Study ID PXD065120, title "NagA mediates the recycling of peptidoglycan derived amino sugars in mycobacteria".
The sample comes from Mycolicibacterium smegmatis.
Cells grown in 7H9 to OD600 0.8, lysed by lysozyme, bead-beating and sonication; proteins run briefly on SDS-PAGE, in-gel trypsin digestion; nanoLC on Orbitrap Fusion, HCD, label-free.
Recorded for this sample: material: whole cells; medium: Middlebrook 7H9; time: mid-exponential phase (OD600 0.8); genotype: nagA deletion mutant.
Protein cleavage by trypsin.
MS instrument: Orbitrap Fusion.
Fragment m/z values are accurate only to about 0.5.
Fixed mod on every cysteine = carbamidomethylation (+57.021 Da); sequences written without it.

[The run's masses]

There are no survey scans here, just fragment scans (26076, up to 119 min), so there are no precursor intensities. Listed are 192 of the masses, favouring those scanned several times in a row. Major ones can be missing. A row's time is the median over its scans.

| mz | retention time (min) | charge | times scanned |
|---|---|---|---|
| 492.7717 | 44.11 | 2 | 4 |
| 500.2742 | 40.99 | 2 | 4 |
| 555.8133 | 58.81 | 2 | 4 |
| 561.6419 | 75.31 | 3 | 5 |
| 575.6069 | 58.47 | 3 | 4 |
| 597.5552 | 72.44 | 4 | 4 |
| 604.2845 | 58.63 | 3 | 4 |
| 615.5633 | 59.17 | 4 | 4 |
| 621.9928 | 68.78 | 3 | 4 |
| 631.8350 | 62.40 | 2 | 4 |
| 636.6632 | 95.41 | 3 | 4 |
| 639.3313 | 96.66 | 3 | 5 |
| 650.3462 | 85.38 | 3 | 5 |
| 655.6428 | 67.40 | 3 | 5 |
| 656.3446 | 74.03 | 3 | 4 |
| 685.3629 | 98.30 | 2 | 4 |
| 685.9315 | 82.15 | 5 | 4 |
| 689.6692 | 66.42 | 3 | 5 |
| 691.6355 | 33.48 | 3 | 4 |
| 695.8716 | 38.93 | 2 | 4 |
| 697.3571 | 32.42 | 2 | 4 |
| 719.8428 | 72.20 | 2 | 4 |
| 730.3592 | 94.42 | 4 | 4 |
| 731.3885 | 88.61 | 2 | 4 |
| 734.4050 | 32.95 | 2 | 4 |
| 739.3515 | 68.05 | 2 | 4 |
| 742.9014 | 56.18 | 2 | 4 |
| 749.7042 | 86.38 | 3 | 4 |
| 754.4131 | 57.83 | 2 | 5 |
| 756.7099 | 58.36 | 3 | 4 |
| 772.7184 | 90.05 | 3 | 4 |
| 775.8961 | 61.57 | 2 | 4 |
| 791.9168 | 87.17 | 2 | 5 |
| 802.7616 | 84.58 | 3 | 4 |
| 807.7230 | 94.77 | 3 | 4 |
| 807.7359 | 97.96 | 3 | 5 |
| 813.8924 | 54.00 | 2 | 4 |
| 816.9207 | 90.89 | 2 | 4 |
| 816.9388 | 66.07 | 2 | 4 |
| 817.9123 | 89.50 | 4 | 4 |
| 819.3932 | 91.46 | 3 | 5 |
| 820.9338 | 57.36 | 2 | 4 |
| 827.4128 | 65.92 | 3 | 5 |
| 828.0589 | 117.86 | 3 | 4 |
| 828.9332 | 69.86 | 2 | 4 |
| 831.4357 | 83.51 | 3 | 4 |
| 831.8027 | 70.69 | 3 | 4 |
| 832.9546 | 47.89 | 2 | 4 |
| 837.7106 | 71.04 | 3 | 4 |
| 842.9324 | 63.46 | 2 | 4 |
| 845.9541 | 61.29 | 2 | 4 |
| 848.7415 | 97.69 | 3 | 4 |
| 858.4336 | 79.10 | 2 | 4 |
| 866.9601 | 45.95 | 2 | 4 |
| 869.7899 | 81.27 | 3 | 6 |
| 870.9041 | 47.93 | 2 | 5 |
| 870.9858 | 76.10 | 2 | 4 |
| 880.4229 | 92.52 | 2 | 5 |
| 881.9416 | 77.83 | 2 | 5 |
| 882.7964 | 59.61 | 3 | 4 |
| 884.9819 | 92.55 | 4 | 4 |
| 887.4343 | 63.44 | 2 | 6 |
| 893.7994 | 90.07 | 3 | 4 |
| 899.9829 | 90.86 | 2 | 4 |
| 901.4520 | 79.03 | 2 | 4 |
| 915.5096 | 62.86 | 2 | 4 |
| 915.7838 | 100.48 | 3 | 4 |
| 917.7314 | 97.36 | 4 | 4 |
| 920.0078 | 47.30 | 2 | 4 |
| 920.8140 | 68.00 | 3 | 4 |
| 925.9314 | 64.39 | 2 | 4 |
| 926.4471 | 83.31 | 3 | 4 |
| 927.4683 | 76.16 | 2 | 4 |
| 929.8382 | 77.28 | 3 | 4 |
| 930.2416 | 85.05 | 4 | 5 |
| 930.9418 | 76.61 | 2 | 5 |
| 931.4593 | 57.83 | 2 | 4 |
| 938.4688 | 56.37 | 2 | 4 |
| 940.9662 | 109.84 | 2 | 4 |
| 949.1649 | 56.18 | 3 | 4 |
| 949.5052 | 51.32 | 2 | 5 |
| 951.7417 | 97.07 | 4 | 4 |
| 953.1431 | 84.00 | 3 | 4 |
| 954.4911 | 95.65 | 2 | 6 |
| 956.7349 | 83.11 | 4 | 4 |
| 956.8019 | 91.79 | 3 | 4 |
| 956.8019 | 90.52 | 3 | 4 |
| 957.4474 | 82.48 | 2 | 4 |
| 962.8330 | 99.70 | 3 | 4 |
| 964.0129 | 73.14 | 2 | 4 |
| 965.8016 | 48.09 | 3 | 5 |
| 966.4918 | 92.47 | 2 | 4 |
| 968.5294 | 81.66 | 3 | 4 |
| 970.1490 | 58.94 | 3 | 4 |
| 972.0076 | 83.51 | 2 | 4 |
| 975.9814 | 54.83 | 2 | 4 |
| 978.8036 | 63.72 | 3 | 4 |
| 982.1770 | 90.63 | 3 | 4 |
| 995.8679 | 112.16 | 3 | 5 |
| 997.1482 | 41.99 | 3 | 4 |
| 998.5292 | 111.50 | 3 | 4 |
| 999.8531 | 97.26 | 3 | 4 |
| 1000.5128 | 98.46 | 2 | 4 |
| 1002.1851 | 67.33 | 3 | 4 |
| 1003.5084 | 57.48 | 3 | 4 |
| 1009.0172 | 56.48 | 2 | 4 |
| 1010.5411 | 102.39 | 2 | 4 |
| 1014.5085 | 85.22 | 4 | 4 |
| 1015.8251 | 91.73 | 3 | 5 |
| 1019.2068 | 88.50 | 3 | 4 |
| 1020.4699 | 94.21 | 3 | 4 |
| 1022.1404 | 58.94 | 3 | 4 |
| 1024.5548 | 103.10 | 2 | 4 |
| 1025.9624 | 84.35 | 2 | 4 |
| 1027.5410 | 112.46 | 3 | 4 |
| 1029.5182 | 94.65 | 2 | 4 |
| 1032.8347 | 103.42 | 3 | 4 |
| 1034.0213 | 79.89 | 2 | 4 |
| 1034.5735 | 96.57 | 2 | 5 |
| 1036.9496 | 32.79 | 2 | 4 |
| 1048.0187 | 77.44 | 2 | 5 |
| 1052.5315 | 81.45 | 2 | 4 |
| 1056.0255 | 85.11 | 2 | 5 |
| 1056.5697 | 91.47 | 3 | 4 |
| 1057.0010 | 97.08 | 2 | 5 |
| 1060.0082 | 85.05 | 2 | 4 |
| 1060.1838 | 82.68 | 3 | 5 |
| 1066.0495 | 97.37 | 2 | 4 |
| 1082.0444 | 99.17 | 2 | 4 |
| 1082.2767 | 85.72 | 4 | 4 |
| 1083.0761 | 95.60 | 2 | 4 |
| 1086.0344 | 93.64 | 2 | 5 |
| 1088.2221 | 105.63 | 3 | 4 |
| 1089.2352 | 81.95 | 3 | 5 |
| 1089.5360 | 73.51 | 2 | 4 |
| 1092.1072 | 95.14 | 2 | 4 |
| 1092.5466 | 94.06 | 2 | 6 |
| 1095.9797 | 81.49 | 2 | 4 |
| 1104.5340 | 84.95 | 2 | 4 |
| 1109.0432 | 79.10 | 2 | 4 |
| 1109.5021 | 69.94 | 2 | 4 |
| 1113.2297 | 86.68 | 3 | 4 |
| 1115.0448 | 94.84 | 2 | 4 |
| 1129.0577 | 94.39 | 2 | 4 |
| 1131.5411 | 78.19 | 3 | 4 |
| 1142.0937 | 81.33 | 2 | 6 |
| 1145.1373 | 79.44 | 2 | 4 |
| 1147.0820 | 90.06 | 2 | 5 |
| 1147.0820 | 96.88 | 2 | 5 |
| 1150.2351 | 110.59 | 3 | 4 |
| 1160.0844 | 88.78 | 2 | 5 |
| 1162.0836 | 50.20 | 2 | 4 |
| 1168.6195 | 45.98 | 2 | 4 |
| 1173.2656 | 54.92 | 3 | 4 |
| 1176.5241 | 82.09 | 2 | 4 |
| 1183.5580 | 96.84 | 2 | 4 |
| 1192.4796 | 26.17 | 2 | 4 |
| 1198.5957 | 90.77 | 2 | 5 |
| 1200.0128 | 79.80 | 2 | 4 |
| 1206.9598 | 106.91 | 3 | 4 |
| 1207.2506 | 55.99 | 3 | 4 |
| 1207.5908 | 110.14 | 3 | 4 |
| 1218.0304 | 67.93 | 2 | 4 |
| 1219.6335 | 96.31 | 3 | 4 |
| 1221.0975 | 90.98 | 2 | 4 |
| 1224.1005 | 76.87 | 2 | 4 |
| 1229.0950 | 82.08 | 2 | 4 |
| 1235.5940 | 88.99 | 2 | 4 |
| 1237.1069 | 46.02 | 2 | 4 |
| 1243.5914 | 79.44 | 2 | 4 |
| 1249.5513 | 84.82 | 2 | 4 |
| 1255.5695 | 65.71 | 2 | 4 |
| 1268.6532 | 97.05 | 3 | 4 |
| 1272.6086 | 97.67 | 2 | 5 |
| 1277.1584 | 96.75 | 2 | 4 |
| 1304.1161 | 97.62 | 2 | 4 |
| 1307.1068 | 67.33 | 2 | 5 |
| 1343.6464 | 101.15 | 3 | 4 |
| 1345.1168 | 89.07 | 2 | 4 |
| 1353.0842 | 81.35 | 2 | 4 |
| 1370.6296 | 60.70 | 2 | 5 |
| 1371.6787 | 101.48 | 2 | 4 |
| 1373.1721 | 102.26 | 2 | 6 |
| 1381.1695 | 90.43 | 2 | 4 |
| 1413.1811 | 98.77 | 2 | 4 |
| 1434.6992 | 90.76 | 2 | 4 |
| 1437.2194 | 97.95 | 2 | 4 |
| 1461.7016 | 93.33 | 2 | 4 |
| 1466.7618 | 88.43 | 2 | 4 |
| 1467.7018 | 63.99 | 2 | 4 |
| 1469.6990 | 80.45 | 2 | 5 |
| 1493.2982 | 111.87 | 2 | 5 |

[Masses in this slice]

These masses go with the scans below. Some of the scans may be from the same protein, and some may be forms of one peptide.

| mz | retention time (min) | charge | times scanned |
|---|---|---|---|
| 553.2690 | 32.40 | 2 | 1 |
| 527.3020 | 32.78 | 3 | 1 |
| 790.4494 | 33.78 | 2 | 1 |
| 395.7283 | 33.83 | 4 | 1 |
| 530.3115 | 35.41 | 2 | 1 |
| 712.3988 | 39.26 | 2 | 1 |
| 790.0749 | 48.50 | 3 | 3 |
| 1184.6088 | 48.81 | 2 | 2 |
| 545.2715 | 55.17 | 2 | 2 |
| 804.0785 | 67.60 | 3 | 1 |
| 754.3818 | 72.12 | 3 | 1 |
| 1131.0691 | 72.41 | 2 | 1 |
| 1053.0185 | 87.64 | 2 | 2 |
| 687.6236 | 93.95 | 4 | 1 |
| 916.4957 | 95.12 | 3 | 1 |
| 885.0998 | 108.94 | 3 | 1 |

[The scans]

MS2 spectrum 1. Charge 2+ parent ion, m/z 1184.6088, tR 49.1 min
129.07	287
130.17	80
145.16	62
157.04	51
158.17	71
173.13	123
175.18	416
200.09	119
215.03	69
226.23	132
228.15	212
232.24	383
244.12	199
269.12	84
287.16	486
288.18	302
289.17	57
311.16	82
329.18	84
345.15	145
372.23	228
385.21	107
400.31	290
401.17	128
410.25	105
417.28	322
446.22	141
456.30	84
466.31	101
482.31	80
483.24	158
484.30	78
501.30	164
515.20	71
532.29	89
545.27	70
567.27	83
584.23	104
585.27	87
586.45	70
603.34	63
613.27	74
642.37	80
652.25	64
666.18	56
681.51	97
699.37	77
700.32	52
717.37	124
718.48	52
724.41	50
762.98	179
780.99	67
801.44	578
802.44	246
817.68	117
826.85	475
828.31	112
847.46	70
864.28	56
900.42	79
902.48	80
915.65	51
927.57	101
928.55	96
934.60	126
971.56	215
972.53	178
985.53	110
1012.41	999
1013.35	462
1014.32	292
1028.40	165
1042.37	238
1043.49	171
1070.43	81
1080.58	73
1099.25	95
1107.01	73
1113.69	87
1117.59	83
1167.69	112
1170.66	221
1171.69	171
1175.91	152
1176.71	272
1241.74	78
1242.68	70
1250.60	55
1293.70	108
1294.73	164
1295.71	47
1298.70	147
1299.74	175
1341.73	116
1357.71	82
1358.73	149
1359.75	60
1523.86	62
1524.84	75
Ion assignments:
- a2, 145.16
- y1-NH3, 158.17
- b2, 173.13
- y1, 175.18
- b3-H2O, 269.12
- b3, 287.16
- a4, 372.23
- b4, 400.31
- y3, 417.28
- b5-H2O, 483.24
- b5, 501.30
- y4-NH3, 515.20
- y4, 532.29
- y5, 603.34
- b7-H2O, 699.37
- b7, 717.37
- b7 iso1, 718.48
- y7, 801.44
- y7 iso1, 802.44
- y17(2+), 826.85
- y19(2+), 934.60
- y9, 971.56
- b10, 1070.43
- y11, 1113.69
- y12, 1170.66
- y12 iso1, 1171.69
- precursor-H2O(2+), 1175.91
- y13, 1241.74
- y13 iso1, 1242.68
- y14, 1298.70
- y16, 1523.86
Possible peptides: {"TANITTDKPQGAGAAGLPTADELR": 0.99}

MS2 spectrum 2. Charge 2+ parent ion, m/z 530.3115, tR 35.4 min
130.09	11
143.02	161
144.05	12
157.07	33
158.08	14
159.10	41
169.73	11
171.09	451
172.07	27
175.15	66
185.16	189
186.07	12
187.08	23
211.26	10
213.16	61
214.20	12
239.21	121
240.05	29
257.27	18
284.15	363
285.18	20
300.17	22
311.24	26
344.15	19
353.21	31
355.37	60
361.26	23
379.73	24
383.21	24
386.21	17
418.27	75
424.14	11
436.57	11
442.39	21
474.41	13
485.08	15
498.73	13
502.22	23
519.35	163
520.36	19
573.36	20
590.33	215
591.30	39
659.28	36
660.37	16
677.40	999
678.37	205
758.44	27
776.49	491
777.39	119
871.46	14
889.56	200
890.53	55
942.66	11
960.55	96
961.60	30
Ion assignments:
- a2, 143.02
- y1-H2O, 157.07
- b2, 171.09
- y1, 175.15
- b3, 284.15
- a4, 355.37
- y3, 361.26
- y8-H2O(2+), 379.73
- b4, 383.21
- y4, 418.27
- a5, 442.39
- y5-NH3, 502.22
- y5, 519.35
- y5 iso1, 520.36
- y6-NH3, 573.36
- y6, 590.33
- y6 iso1, 591.30
- y7-H2O, 659.28
- y7, 677.40
- y7 iso1, 678.37
- y8, 776.49
- y8 iso1, 777.39
- y9, 889.56
- y9 iso1, 890.53
- y10, 960.55
- y10 iso1, 961.60
Possible peptides: {"VALVSATGSVR": 0.99}

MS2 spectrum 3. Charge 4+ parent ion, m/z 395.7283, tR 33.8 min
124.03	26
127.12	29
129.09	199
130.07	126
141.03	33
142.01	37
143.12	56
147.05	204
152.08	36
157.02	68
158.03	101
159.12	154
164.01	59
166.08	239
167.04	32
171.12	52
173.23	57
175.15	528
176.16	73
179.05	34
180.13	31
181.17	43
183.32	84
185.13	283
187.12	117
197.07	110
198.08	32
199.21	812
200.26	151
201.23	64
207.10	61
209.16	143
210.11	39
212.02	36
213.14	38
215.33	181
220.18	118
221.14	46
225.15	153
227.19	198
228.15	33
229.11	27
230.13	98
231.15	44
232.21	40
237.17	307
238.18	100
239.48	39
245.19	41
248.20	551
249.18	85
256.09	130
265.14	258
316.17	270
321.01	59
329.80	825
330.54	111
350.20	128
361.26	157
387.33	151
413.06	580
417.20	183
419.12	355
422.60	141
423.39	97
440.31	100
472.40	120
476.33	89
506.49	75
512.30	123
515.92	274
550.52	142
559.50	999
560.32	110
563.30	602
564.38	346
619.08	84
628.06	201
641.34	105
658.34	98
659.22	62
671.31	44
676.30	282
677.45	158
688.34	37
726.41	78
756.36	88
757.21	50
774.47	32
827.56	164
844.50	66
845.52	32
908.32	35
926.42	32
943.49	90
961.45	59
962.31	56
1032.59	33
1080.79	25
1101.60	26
Ion assignments:
- y1-NH3, 158.03
- y2(2+), 166.08
- y1, 175.15
- a2, 199.21
- b2-H2O, 209.16
- b2, 227.19
- y4(2+), 265.14
- y5(2+), 329.80
- y6(2+), 387.33
- y11(3+), 419.12
- y7(2+), 422.60
- y8(2+), 472.40
- y4-NH3, 512.30
- y9(2+), 515.92
- b5 or y10-H2O(2+), 550.52
- y10(2+), 559.50
- y11(2+), 628.06
- y5-NH3, 641.34
- y5, 658.34
- y6-NH3, 756.36
- y6-NH3 iso1, 757.21
- y7, 844.50
- y7 iso1, 845.52
- y8, 943.49
Possible peptides: {"LIVHSSVADEVVRR": 0.99}

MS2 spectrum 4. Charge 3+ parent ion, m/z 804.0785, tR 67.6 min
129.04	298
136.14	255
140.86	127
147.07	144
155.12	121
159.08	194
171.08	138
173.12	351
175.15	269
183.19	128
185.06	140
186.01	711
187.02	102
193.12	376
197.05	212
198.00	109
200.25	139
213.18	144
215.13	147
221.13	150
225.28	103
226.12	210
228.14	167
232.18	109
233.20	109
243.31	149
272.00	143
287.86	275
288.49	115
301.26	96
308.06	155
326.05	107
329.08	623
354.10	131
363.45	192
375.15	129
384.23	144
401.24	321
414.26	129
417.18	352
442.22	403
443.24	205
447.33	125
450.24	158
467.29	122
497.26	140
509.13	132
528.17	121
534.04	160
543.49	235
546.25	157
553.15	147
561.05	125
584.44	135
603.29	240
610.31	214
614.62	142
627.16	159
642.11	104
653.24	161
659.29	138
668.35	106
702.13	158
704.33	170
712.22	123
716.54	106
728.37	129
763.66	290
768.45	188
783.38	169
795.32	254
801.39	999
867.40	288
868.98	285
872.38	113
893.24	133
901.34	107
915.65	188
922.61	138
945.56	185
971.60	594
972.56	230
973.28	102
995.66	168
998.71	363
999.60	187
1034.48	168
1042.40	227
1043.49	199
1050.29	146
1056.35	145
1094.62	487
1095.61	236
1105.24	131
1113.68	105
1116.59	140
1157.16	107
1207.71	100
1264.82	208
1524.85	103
Compared with scan 1, the neutral mass is about 42.01 Da heavier. Shared peaks include that scan's y1, y3, y5, y7, y9 and y11. Shifted by that mass: that scan's b2 to 215.13, b3 to 329.08, b4 to 442.22.
Ion assignments:
- y1, 175.15
- b2-H2O, 197.05
- b2, 215.13
- b3, 329.08
- y7(2+), 401.24
- y3, 417.18
- b4, 442.22
- y5, 603.29
- y6, 704.33
- y7-H2O, 783.38
- y7, 801.39
- y9, 971.60
- y9 iso1, 972.56
- y10, 1042.40
- b10-H2O, 1094.62
- b10-H2O iso1, 1095.61
- y11, 1113.68
Possible peptides: {"(ac)-TANITTDKPQGAGAAGLPTADELR": 0.99}

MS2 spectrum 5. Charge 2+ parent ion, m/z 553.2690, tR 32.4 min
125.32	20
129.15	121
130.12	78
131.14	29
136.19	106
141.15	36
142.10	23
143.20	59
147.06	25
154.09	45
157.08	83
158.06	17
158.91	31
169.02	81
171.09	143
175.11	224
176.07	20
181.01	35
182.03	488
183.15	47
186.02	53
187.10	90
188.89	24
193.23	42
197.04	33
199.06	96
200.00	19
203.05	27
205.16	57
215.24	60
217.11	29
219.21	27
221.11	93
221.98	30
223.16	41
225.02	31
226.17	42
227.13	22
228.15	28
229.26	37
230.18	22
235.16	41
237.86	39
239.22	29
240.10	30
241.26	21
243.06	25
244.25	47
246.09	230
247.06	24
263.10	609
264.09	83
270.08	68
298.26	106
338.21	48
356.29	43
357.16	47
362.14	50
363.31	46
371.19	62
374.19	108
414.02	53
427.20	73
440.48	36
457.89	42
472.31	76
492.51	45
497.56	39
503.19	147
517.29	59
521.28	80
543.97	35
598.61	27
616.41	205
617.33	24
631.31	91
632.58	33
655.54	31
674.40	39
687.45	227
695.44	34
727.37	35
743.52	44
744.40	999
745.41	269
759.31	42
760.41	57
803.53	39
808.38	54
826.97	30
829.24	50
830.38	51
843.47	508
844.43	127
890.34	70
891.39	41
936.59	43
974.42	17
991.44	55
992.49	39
Ion assignments:
- y1-H2O, 157.08
- y1, 175.11
- y2-H2O, 228.15
- a2, 235.16
- y2, 246.09
- b2, 263.10
- y3-NH3, 357.16
- b3, 362.14
- y3, 374.19
- y4, 503.19
- y5, 616.41
- y5 iso1, 617.33
- y6, 687.45
- y7-NH3, 727.37
- y7, 744.40
- y7 iso1, 745.41
- y8, 843.47
- y8 iso1, 844.43
Possible peptides: {"DM(ox)VGALEQAR": 0.99}

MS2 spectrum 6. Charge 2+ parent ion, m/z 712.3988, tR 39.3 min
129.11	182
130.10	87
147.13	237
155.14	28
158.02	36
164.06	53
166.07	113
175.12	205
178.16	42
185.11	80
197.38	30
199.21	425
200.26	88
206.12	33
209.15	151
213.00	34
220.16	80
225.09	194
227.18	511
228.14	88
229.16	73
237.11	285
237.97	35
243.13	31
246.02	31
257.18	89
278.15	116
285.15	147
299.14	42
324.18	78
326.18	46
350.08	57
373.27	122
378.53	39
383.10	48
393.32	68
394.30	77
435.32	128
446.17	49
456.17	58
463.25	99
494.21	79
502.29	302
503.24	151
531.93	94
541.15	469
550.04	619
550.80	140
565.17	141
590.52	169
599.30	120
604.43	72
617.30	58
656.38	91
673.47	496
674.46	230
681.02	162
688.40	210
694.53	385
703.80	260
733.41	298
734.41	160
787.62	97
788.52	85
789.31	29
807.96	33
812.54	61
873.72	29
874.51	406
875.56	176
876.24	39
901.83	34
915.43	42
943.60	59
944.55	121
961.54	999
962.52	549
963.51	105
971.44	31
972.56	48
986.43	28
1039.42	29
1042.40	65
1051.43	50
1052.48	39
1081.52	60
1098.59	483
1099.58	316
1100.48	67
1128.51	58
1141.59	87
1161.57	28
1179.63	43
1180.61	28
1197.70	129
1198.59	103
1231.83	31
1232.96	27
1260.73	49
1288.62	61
Compared with scan 3, this peptide measures about 156.10 Da lighter. Recurring here: scan 3's b2 and y1. Shifted by that mass, divided by the ion's charge: that scan's y5 to 502.29 (y4 here), y7 to 688.40 (y6 here), y8(2+) to 394.30 (y7(2+) here), y11(2+) to 550.04 (y10(2+) here).
Ion assignments:
- y1-NH3, 158.02
- y1, 175.12
- a2, 199.21
- b2-H2O, 209.15
- b2, 227.18
- y2-NH3, 257.18
- b3, 326.18
- y3, 373.27
- y7(2+), 394.30
- a4, 435.32
- b4, 463.25
- y4, 502.29
- y10(2+), 550.04
- y11-H2O(2+), 590.52
- y5-H2O or y11(2+), 599.30
- y5, 617.30
- y6, 688.40
- y8, 874.51
- y8 iso1, 875.56
- y9-H2O, 943.60
- y9-NH3, 944.55
- y9, 961.54
- y9 iso1, 962.52
- b10, 1051.43
- b10 iso1, 1052.48
- y10-NH3, 1081.52
- y10, 1098.59
- y10 iso1, 1099.58
- y11-H2O, 1179.63
- y11, 1197.70
- y11 iso1, 1198.59
- b12-H2O, 1231.83
- b12-H2O iso1, 1232.96
Possible peptides: {"LIVHSSVADEVVR": 0.99}

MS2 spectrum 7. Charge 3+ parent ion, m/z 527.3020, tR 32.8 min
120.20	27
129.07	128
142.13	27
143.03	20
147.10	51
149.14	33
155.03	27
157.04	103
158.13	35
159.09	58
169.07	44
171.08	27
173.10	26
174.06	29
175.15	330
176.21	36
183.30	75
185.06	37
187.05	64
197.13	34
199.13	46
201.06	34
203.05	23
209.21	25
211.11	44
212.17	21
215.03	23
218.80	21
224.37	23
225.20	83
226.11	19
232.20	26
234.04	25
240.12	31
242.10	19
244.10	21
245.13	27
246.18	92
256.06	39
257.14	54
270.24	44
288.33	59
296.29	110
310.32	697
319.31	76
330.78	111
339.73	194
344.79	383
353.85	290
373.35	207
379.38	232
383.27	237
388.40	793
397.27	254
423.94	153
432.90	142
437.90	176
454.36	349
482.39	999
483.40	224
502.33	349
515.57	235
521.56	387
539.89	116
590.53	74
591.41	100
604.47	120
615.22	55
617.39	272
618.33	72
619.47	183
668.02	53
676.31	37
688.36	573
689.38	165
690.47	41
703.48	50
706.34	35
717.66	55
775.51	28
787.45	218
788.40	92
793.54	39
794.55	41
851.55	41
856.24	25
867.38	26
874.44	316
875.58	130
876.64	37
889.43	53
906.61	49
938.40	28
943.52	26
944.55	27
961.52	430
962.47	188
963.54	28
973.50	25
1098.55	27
Relative to scan 6, the neutral mass is about 156.10 Da heavier. The peaks in common include scan 6's y1, y3, y4, y5, y6, y8, y9 and y10. Moved by the same mass: that scan's b2 to 383.27 (b3 here), b4 to 619.47 (b5 here).
Ion assignments:
- a1, 129.07
- y1-H2O, 157.04
- y1, 175.15
- y2-NH3, 257.14
- b2, 270.24
- b5(2+), 310.32
- y6(2+), 344.79
- b6(2+), 353.85
- y3, 373.35
- b3, 383.27
- b7-H2O(2+), 388.40
- b7(2+), 397.27
- a4, 454.36
- b4 or b9(2+), 482.39
- y4, 502.33
- precursor-H2O(3+), 521.56
- b10(2+), 539.89
- a5, 591.41
- b11(2+), 604.47
- y5, 617.39
- y5 iso1, 618.33
- b5, 619.47
- y6, 688.36
- y6 iso1, 689.38
- b7-H2O, 775.51
- y7, 787.45
- y7 iso1, 788.40
- b7, 793.54
- y8, 874.44
- y8 iso1, 875.58
- y9-H2O, 943.52
- y9, 961.52
- y9 iso1, 962.47
- y10, 1098.55
Possible peptides: {"RLIVHSSVADEVVR": 0.99}

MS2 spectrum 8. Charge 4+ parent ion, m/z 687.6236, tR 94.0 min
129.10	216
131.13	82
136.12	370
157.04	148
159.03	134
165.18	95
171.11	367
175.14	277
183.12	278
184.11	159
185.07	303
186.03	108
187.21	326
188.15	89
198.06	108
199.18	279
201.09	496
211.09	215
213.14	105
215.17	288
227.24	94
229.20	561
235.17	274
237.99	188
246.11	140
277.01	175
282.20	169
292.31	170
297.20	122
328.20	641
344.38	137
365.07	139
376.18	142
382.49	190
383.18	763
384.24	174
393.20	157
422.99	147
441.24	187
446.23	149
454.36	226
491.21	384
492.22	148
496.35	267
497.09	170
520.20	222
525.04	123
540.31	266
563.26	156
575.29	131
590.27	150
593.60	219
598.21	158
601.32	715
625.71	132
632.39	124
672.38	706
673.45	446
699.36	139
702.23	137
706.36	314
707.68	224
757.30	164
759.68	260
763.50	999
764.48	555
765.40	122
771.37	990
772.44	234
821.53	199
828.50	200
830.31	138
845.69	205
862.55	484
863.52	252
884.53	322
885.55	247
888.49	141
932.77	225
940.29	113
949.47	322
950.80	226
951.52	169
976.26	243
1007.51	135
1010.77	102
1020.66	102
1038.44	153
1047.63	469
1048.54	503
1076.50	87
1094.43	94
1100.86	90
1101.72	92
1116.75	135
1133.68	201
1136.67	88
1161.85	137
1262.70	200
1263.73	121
Ion assignments:
- imm. Y, 136.12
- a2, 171.11
- y1, 175.14
- b2, 199.18
- y2-NH3, 229.20
- y2, 246.11
- y3, 383.18
- y3 iso1, 384.24
- y4, 496.35
- b5, 520.20
- y6, 706.36
- y15(2+), 759.68
- y7, 763.50
- y7 iso1, 764.48
- y17(2+), 845.69
- y8, 862.55
- y8 iso1, 863.52
- y19(2+), 950.80
- y11, 1133.68
- y12, 1262.70
- y12 iso1, 1263.73
Possible peptides: {"VVSAYQSLPIGDPSAEGTLVGPLIHAR": 0.99}

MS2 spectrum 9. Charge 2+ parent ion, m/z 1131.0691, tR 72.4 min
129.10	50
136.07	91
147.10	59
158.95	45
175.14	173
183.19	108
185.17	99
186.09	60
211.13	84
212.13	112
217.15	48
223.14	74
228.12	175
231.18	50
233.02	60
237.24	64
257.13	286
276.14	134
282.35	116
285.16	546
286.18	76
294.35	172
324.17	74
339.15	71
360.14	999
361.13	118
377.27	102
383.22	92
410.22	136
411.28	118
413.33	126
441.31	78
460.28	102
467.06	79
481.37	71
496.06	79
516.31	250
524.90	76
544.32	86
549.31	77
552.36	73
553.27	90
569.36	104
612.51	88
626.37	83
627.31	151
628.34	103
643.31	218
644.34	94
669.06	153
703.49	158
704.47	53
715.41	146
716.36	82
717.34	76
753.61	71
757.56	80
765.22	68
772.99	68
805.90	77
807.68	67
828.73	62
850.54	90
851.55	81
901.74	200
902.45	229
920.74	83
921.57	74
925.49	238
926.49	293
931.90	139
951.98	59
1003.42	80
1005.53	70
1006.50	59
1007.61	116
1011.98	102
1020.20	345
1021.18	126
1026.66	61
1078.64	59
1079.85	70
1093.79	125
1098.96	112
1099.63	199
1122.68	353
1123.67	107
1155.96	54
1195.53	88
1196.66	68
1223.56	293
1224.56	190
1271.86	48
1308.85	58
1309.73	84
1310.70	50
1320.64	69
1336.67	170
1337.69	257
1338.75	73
Ion assignments:
- a1, 129.10
- imm. Y, 136.07
- b2-NH3, 211.13
- y2, 223.14
- b2, 228.12
- y3, 360.14
- y3 iso1, 361.13
- y4-H2O, 441.31
- y5 or a5, 516.31
- b5, 544.32
- b6-NH3, 626.37
- y6-NH3, 627.31
- b6, 643.31
- y6, 644.34
- y7, 715.41
- y7 iso1, 716.36
- b8-H2O, 902.45
- y9, 925.49
- b9, 1007.61
- b19(2+), 1020.20
- a11, 1195.53
- b11, 1223.56
- b11 iso1, 1224.56
- b12, 1336.67
Possible peptides: {"RATNTVNYSSELPLAQGVHFG": 0.99}

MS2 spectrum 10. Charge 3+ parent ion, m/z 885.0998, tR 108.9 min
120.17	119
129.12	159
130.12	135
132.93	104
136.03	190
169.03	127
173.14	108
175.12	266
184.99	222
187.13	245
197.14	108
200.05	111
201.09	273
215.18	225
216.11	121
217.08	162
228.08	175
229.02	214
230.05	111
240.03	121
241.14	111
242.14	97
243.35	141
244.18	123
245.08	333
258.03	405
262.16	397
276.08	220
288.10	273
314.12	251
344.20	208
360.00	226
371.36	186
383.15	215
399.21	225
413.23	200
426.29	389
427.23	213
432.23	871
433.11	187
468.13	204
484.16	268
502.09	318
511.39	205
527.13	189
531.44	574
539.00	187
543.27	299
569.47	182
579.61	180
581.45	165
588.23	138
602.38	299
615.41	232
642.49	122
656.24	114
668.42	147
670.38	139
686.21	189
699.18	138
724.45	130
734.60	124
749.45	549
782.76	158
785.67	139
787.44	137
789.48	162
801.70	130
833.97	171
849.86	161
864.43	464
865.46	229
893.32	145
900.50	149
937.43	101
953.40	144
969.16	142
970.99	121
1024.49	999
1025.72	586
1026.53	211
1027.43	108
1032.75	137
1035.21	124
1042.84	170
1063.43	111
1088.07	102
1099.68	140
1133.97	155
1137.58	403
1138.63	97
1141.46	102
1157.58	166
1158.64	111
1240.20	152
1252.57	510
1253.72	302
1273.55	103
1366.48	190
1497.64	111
Ion assignments:
- imm. F, 120.17
- y1, 175.12
- a2, 187.13
- b2-H2O, 197.14
- b2, 215.18
- y2-NH3, 245.08
- y2, 262.16
- b4-H2O, 413.23
- y4, 432.23
- y4 iso1, 433.11
- y5, 531.44
- y10(2+), 569.47
- y6, 602.38
- b6, 615.41
- y7, 749.45
- y8, 864.43
- y8 iso1, 865.46
- b9, 900.50
- b17(2+), 953.40
- y9, 1024.49
- y10, 1137.58
- y10 iso1, 1138.63
- b11, 1157.58
- b11 iso1, 1158.64
- b23(2+), 1240.20
- y11, 1252.57
- y11 iso1, 1253.72
Possible peptides: {"ITSEALGEVQEMIDICDFAVGLSR": 0.99}

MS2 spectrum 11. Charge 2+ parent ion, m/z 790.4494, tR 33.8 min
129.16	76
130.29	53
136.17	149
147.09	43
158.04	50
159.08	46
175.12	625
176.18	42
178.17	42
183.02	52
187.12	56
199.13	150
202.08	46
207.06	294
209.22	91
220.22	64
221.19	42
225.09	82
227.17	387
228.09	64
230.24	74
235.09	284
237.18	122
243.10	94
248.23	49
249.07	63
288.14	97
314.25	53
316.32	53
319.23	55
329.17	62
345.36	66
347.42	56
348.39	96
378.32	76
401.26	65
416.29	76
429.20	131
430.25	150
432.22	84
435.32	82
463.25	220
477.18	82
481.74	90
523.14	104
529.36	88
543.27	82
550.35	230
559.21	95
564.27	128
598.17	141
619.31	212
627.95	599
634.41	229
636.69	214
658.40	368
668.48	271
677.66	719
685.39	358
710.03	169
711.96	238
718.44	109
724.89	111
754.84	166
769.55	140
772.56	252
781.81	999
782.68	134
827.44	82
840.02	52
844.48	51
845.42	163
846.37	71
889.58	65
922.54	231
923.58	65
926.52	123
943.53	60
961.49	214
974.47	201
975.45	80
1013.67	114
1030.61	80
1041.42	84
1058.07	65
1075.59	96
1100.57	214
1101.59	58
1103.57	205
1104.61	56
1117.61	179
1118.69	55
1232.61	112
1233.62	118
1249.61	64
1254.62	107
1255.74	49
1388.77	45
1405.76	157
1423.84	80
The same neutral mass as scan 3, at another charge and at about the same time. The peaks in common include scan 3's b2, y1, y5, y7, y8, y10(2+) and y11(2+).
Ion assignments:
- y1-NH3, 158.04
- y1, 175.12
- a2, 199.13
- b2-H2O, 209.22
- b2, 227.17
- y2-NH3, 314.25
- y3, 430.25
- a4, 435.32
- b4, 463.25
- y4, 529.36
- b5, 550.35
- y10(2+), 559.21
- y11(2+), 627.95
- y5, 658.40
- y12(2+), 677.66
- b7-H2O, 718.44
- precursor-H2O(2+), 781.81
- y7-NH3, 827.44
- y7, 844.48
- b9, 922.54
- b9 iso1, 923.58
- y8-NH3, 926.52
- y8, 943.53
- y9, 1030.61
- y10-NH3, 1100.57
- y10-NH3 iso1, 1101.59
- y10, 1117.61
- y10 iso1, 1118.69
- b12, 1249.61
- y11, 1254.62
- y11 iso1, 1255.74
- b13-NH3, 1388.77
- b13, 1405.76
Possible peptides: {"LIVHSSVADEVVRR": 0.99}

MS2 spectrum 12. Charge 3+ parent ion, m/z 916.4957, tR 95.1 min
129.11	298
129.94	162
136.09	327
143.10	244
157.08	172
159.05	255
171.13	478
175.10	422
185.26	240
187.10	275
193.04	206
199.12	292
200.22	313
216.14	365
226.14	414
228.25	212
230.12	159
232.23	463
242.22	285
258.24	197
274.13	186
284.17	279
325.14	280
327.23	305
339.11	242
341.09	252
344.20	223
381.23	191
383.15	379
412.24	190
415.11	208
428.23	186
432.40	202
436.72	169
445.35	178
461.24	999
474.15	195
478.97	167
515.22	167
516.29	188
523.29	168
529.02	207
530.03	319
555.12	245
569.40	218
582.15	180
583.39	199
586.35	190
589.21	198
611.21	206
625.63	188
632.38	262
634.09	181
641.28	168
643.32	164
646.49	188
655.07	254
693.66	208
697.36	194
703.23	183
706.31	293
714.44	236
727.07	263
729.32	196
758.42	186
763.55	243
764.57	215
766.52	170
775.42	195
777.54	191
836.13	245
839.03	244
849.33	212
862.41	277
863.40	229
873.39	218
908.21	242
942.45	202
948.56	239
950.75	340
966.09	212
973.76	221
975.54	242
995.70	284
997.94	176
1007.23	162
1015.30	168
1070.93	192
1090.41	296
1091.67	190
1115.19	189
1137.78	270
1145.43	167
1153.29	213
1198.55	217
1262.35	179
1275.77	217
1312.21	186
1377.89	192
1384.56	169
The same neutral mass as scan 8, at another charge. Shared peaks include scan 8's b2, y1, y3, y6, y8 and y19(2+).
Ion assignments:
- imm. Y, 136.09
- y1-H2O, 157.08
- a2, 171.13
- y1, 175.10
- b2, 199.12
- b4-H2O, 339.11
- y3, 383.15
- y6, 706.31
- y8, 862.41
- y19(2+), 950.75
- y9, 975.54
- y20(2+), 1007.23
Possible peptides: {"VVSAYQSLPIGDPSAEGTLVGPLIHAR": 0.90}

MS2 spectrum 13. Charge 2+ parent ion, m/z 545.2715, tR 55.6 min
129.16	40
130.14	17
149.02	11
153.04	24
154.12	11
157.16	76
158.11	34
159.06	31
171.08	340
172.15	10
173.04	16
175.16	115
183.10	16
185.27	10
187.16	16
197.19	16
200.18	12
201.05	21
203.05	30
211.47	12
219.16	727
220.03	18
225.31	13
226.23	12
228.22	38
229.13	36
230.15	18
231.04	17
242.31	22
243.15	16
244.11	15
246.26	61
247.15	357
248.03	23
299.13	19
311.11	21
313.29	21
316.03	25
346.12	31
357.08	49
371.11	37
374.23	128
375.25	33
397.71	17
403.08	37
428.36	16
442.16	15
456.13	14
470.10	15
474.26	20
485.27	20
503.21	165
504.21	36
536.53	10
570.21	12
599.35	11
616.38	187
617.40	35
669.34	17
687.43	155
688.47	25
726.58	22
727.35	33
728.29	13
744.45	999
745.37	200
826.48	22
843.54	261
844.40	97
Relative to scan 5, the neutral mass is about 16.00 Da lighter. Recurring here: that scan's y1, y2, y3, y4, y5, y6, y7 and y8. Shifted by that mass: that scan's b2 to 247.15, b3 to 346.12.
Ion assignments:
- y1-H2O, 157.16
- y1, 175.16
- a2, 219.16
- y2-H2O, 228.22
- y2, 246.26
- b2, 247.15
- b3, 346.12
- y3, 374.23
- b4, 403.08
- y4, 503.21
- y4 iso1, 504.21
- y5, 616.38
- y5 iso1, 617.40
- y6, 687.43
- y7-NH3, 727.35
- y7-NH3 iso1, 728.29
- y7, 744.45
- y7 iso1, 745.37
- y8, 843.54
Possible peptides: {"DMVGALEQAR": 0.99}

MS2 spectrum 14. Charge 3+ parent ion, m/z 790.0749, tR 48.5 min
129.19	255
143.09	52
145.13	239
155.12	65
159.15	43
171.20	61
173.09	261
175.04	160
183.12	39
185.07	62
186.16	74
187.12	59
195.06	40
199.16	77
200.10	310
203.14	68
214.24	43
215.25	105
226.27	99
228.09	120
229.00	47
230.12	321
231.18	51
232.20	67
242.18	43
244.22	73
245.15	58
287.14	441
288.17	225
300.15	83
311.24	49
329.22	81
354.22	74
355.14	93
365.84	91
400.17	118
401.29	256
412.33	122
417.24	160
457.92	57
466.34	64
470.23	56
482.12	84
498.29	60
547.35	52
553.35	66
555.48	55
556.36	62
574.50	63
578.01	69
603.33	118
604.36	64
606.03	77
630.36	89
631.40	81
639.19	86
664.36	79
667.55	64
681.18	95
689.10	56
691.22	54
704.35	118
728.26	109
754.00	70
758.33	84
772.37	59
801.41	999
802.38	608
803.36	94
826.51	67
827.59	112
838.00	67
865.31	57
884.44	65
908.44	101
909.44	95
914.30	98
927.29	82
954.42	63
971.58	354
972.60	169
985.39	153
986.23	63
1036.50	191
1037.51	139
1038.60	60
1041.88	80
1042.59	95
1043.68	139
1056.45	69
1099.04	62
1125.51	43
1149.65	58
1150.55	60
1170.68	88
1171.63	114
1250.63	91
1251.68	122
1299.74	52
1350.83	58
Same neutral mass as scan 1, at another charge. Recurring here: scan 1's b4, y1, y3, y5, y7, y9, y12 and y17(2+).
Ion assignments:
- a2, 145.13
- b2-H2O, 155.12
- b2, 173.09
- y1, 175.04
- b3, 287.14
- y2, 288.17
- b4, 400.17
- y7(2+), 401.29
- y3, 417.24
- y5, 603.33
- y6, 704.35
- b16(2+), 728.26
- y7, 801.41
- y7 iso1, 802.38
- y17(2+), 826.51
- y9, 971.58
- y9 iso1, 972.60
- y20(2+), 985.39
- y21(2+), 1041.88
- y10, 1042.59
- y12, 1170.68
Possible peptides: {"TANITTDKPQGAGAAGLPTADELR": 0.99}

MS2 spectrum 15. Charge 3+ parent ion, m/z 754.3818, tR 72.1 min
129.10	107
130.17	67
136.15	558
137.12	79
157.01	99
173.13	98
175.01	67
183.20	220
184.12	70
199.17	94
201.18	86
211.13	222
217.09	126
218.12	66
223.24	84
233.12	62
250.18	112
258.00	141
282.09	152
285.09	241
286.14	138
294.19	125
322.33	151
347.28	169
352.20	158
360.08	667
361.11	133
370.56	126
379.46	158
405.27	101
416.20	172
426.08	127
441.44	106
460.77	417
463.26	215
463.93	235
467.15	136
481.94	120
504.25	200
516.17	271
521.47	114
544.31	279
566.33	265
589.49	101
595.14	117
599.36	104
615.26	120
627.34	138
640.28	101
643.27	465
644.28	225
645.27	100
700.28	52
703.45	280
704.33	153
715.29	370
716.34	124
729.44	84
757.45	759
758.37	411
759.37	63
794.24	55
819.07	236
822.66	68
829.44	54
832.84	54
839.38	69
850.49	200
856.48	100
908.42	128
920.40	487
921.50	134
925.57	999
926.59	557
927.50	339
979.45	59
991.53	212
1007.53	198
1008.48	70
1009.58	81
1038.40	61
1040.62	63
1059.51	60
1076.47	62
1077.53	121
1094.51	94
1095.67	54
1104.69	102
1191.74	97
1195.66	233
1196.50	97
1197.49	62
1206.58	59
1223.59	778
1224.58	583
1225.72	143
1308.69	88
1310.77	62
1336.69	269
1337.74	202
Same neutral mass as scan 9, in a different charge state and at about the same time. Recurring here: that scan's b6, b9, b11, b12, y2, y3, y7 and y9.
Ion assignments:
- a1, 129.10
- imm. Y, 136.15
- b2-NH3, 211.13
- y2, 223.24
- b6(2+), 322.33
- y3, 360.08
- y3 iso1, 361.11
- b7(2+), 379.46
- b4-NH3, 426.08
- b8(2+), 460.77
- y9(2+), 463.26
- b9(2+), 504.25
- y5, 516.17
- b5, 544.31
- b6, 643.27
- y7, 715.29
- y7 iso1, 716.34
- b20(3+) or a7, 729.44
- b7, 757.45
- b7 iso1, 758.37
- y9-NH3, 908.42
- b8, 920.40
- b8 iso1, 921.50
- y9, 925.57
- y9 iso1, 926.59
- a9, 979.45
- b9, 1007.53
- b9 iso1, 1008.48
- y10, 1038.40
- b10-H2O, 1076.47
- b10, 1094.51
- b10 iso1, 1095.67
- b11-NH3, 1206.58
- b11, 1223.59
- b11 iso1, 1224.58
- b12, 1336.69
- b12 iso1, 1337.74
Possible peptides: {"RATNTVNYSSELPLAQGVHFG": 0.99}

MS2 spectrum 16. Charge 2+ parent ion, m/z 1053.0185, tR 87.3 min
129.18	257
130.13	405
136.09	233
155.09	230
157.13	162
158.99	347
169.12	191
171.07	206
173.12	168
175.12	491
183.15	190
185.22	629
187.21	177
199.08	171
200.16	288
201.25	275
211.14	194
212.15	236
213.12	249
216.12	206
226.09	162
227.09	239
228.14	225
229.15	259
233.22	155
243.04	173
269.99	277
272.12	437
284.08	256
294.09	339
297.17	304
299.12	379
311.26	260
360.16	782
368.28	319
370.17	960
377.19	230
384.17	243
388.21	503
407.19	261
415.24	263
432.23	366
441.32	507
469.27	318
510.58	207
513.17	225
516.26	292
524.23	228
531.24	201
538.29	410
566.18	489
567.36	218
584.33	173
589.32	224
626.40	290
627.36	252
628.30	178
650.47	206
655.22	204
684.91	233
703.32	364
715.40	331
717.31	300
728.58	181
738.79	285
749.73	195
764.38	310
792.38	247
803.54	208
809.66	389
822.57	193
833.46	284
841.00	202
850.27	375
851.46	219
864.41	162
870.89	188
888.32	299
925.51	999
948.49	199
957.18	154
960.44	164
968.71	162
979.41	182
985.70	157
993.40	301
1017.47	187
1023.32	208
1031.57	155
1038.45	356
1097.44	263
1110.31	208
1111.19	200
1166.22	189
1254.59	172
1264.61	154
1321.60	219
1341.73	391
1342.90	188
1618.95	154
Relative to scan 15, this peptide measures about 156.10 Da lighter. The peaks in common include scan 15's y3, y5, y7, y9 and y10. Shifted by that mass: that scan's b5 to 388.21 (b4 here), b8 to 764.38 (b7 here), b9 to 851.46 (b8 here).
Ion assignments:
- imm. Y, 136.09
- b2-H2O, 155.09
- b2, 173.12
- y3, 360.16
- b4-H2O, 370.17
- b4, 388.21
- y4-H2O, 441.32
- b5-H2O, 469.27
- y5, 516.26
- b6-NH3, 584.33
- y6-H2O, 626.40
- y7, 715.40
- b7, 764.38
- b8-H2O, 833.46
- b8, 851.46
- y9, 925.51
- y19(2+), 1017.47
- y10, 1038.45
- y12, 1254.59
- y13, 1341.73
- y13 iso1, 1342.90
- y15, 1618.95
Possible peptides: {"ATNTVNYSSELPLAQGVHFG": 0.99}

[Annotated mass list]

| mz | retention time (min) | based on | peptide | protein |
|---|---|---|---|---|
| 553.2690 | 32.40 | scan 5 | DM(ox)VGALEQAR | pcd |
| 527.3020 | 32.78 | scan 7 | RLIVHSSVADEVVR | pcd |
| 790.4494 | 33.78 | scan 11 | LIVHSSVADEVVRR | pcd |
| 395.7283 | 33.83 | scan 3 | LIVHSSVADEVVRR | pcd |
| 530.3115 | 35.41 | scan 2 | VALVSATGSVR | pcd |
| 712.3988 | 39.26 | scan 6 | LIVHSSVADEVVR | pcd |
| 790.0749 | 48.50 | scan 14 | TANITTDKPQGAGAAGLPTADELR | pcd |
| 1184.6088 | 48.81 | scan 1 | TANITTDKPQGAGAAGLPTADELR | pcd |
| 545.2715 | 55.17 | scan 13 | DMVGALEQAR | pcd |
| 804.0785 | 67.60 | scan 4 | (ac)-TANITTDKPQGAGAAGLPTADELR | pcd |
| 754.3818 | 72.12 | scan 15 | RATNTVNYSSELPLAQGVHFG | pcd |
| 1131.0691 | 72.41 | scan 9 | RATNTVNYSSELPLAQGVHFG | pcd |
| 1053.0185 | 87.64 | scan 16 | ATNTVNYSSELPLAQGVHFG | pcd |
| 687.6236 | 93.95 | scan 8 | VVSAYQSLPIGDPSAEGTLVGPLIHAR | pcd |
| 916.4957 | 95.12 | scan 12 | VVSAYQSLPIGDPSAEGTLVGPLIHAR | pcd |
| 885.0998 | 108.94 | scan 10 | ITSEALGEVQEMIDICDFAVGLSR | pcd |

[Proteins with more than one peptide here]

- Scans 1, 2, 3, 4, 5, 6, 7, 8, 9, 10, 11, 12, 13, 14, 15 and 16: 10 peptides of aldehyde dehydrogenase (NAD(+)) (pcd, I7G4T8). These scans cover residues 2-25, 125-148, 253-263, 321-362, 366-375 and 507-527 of its 527 residues.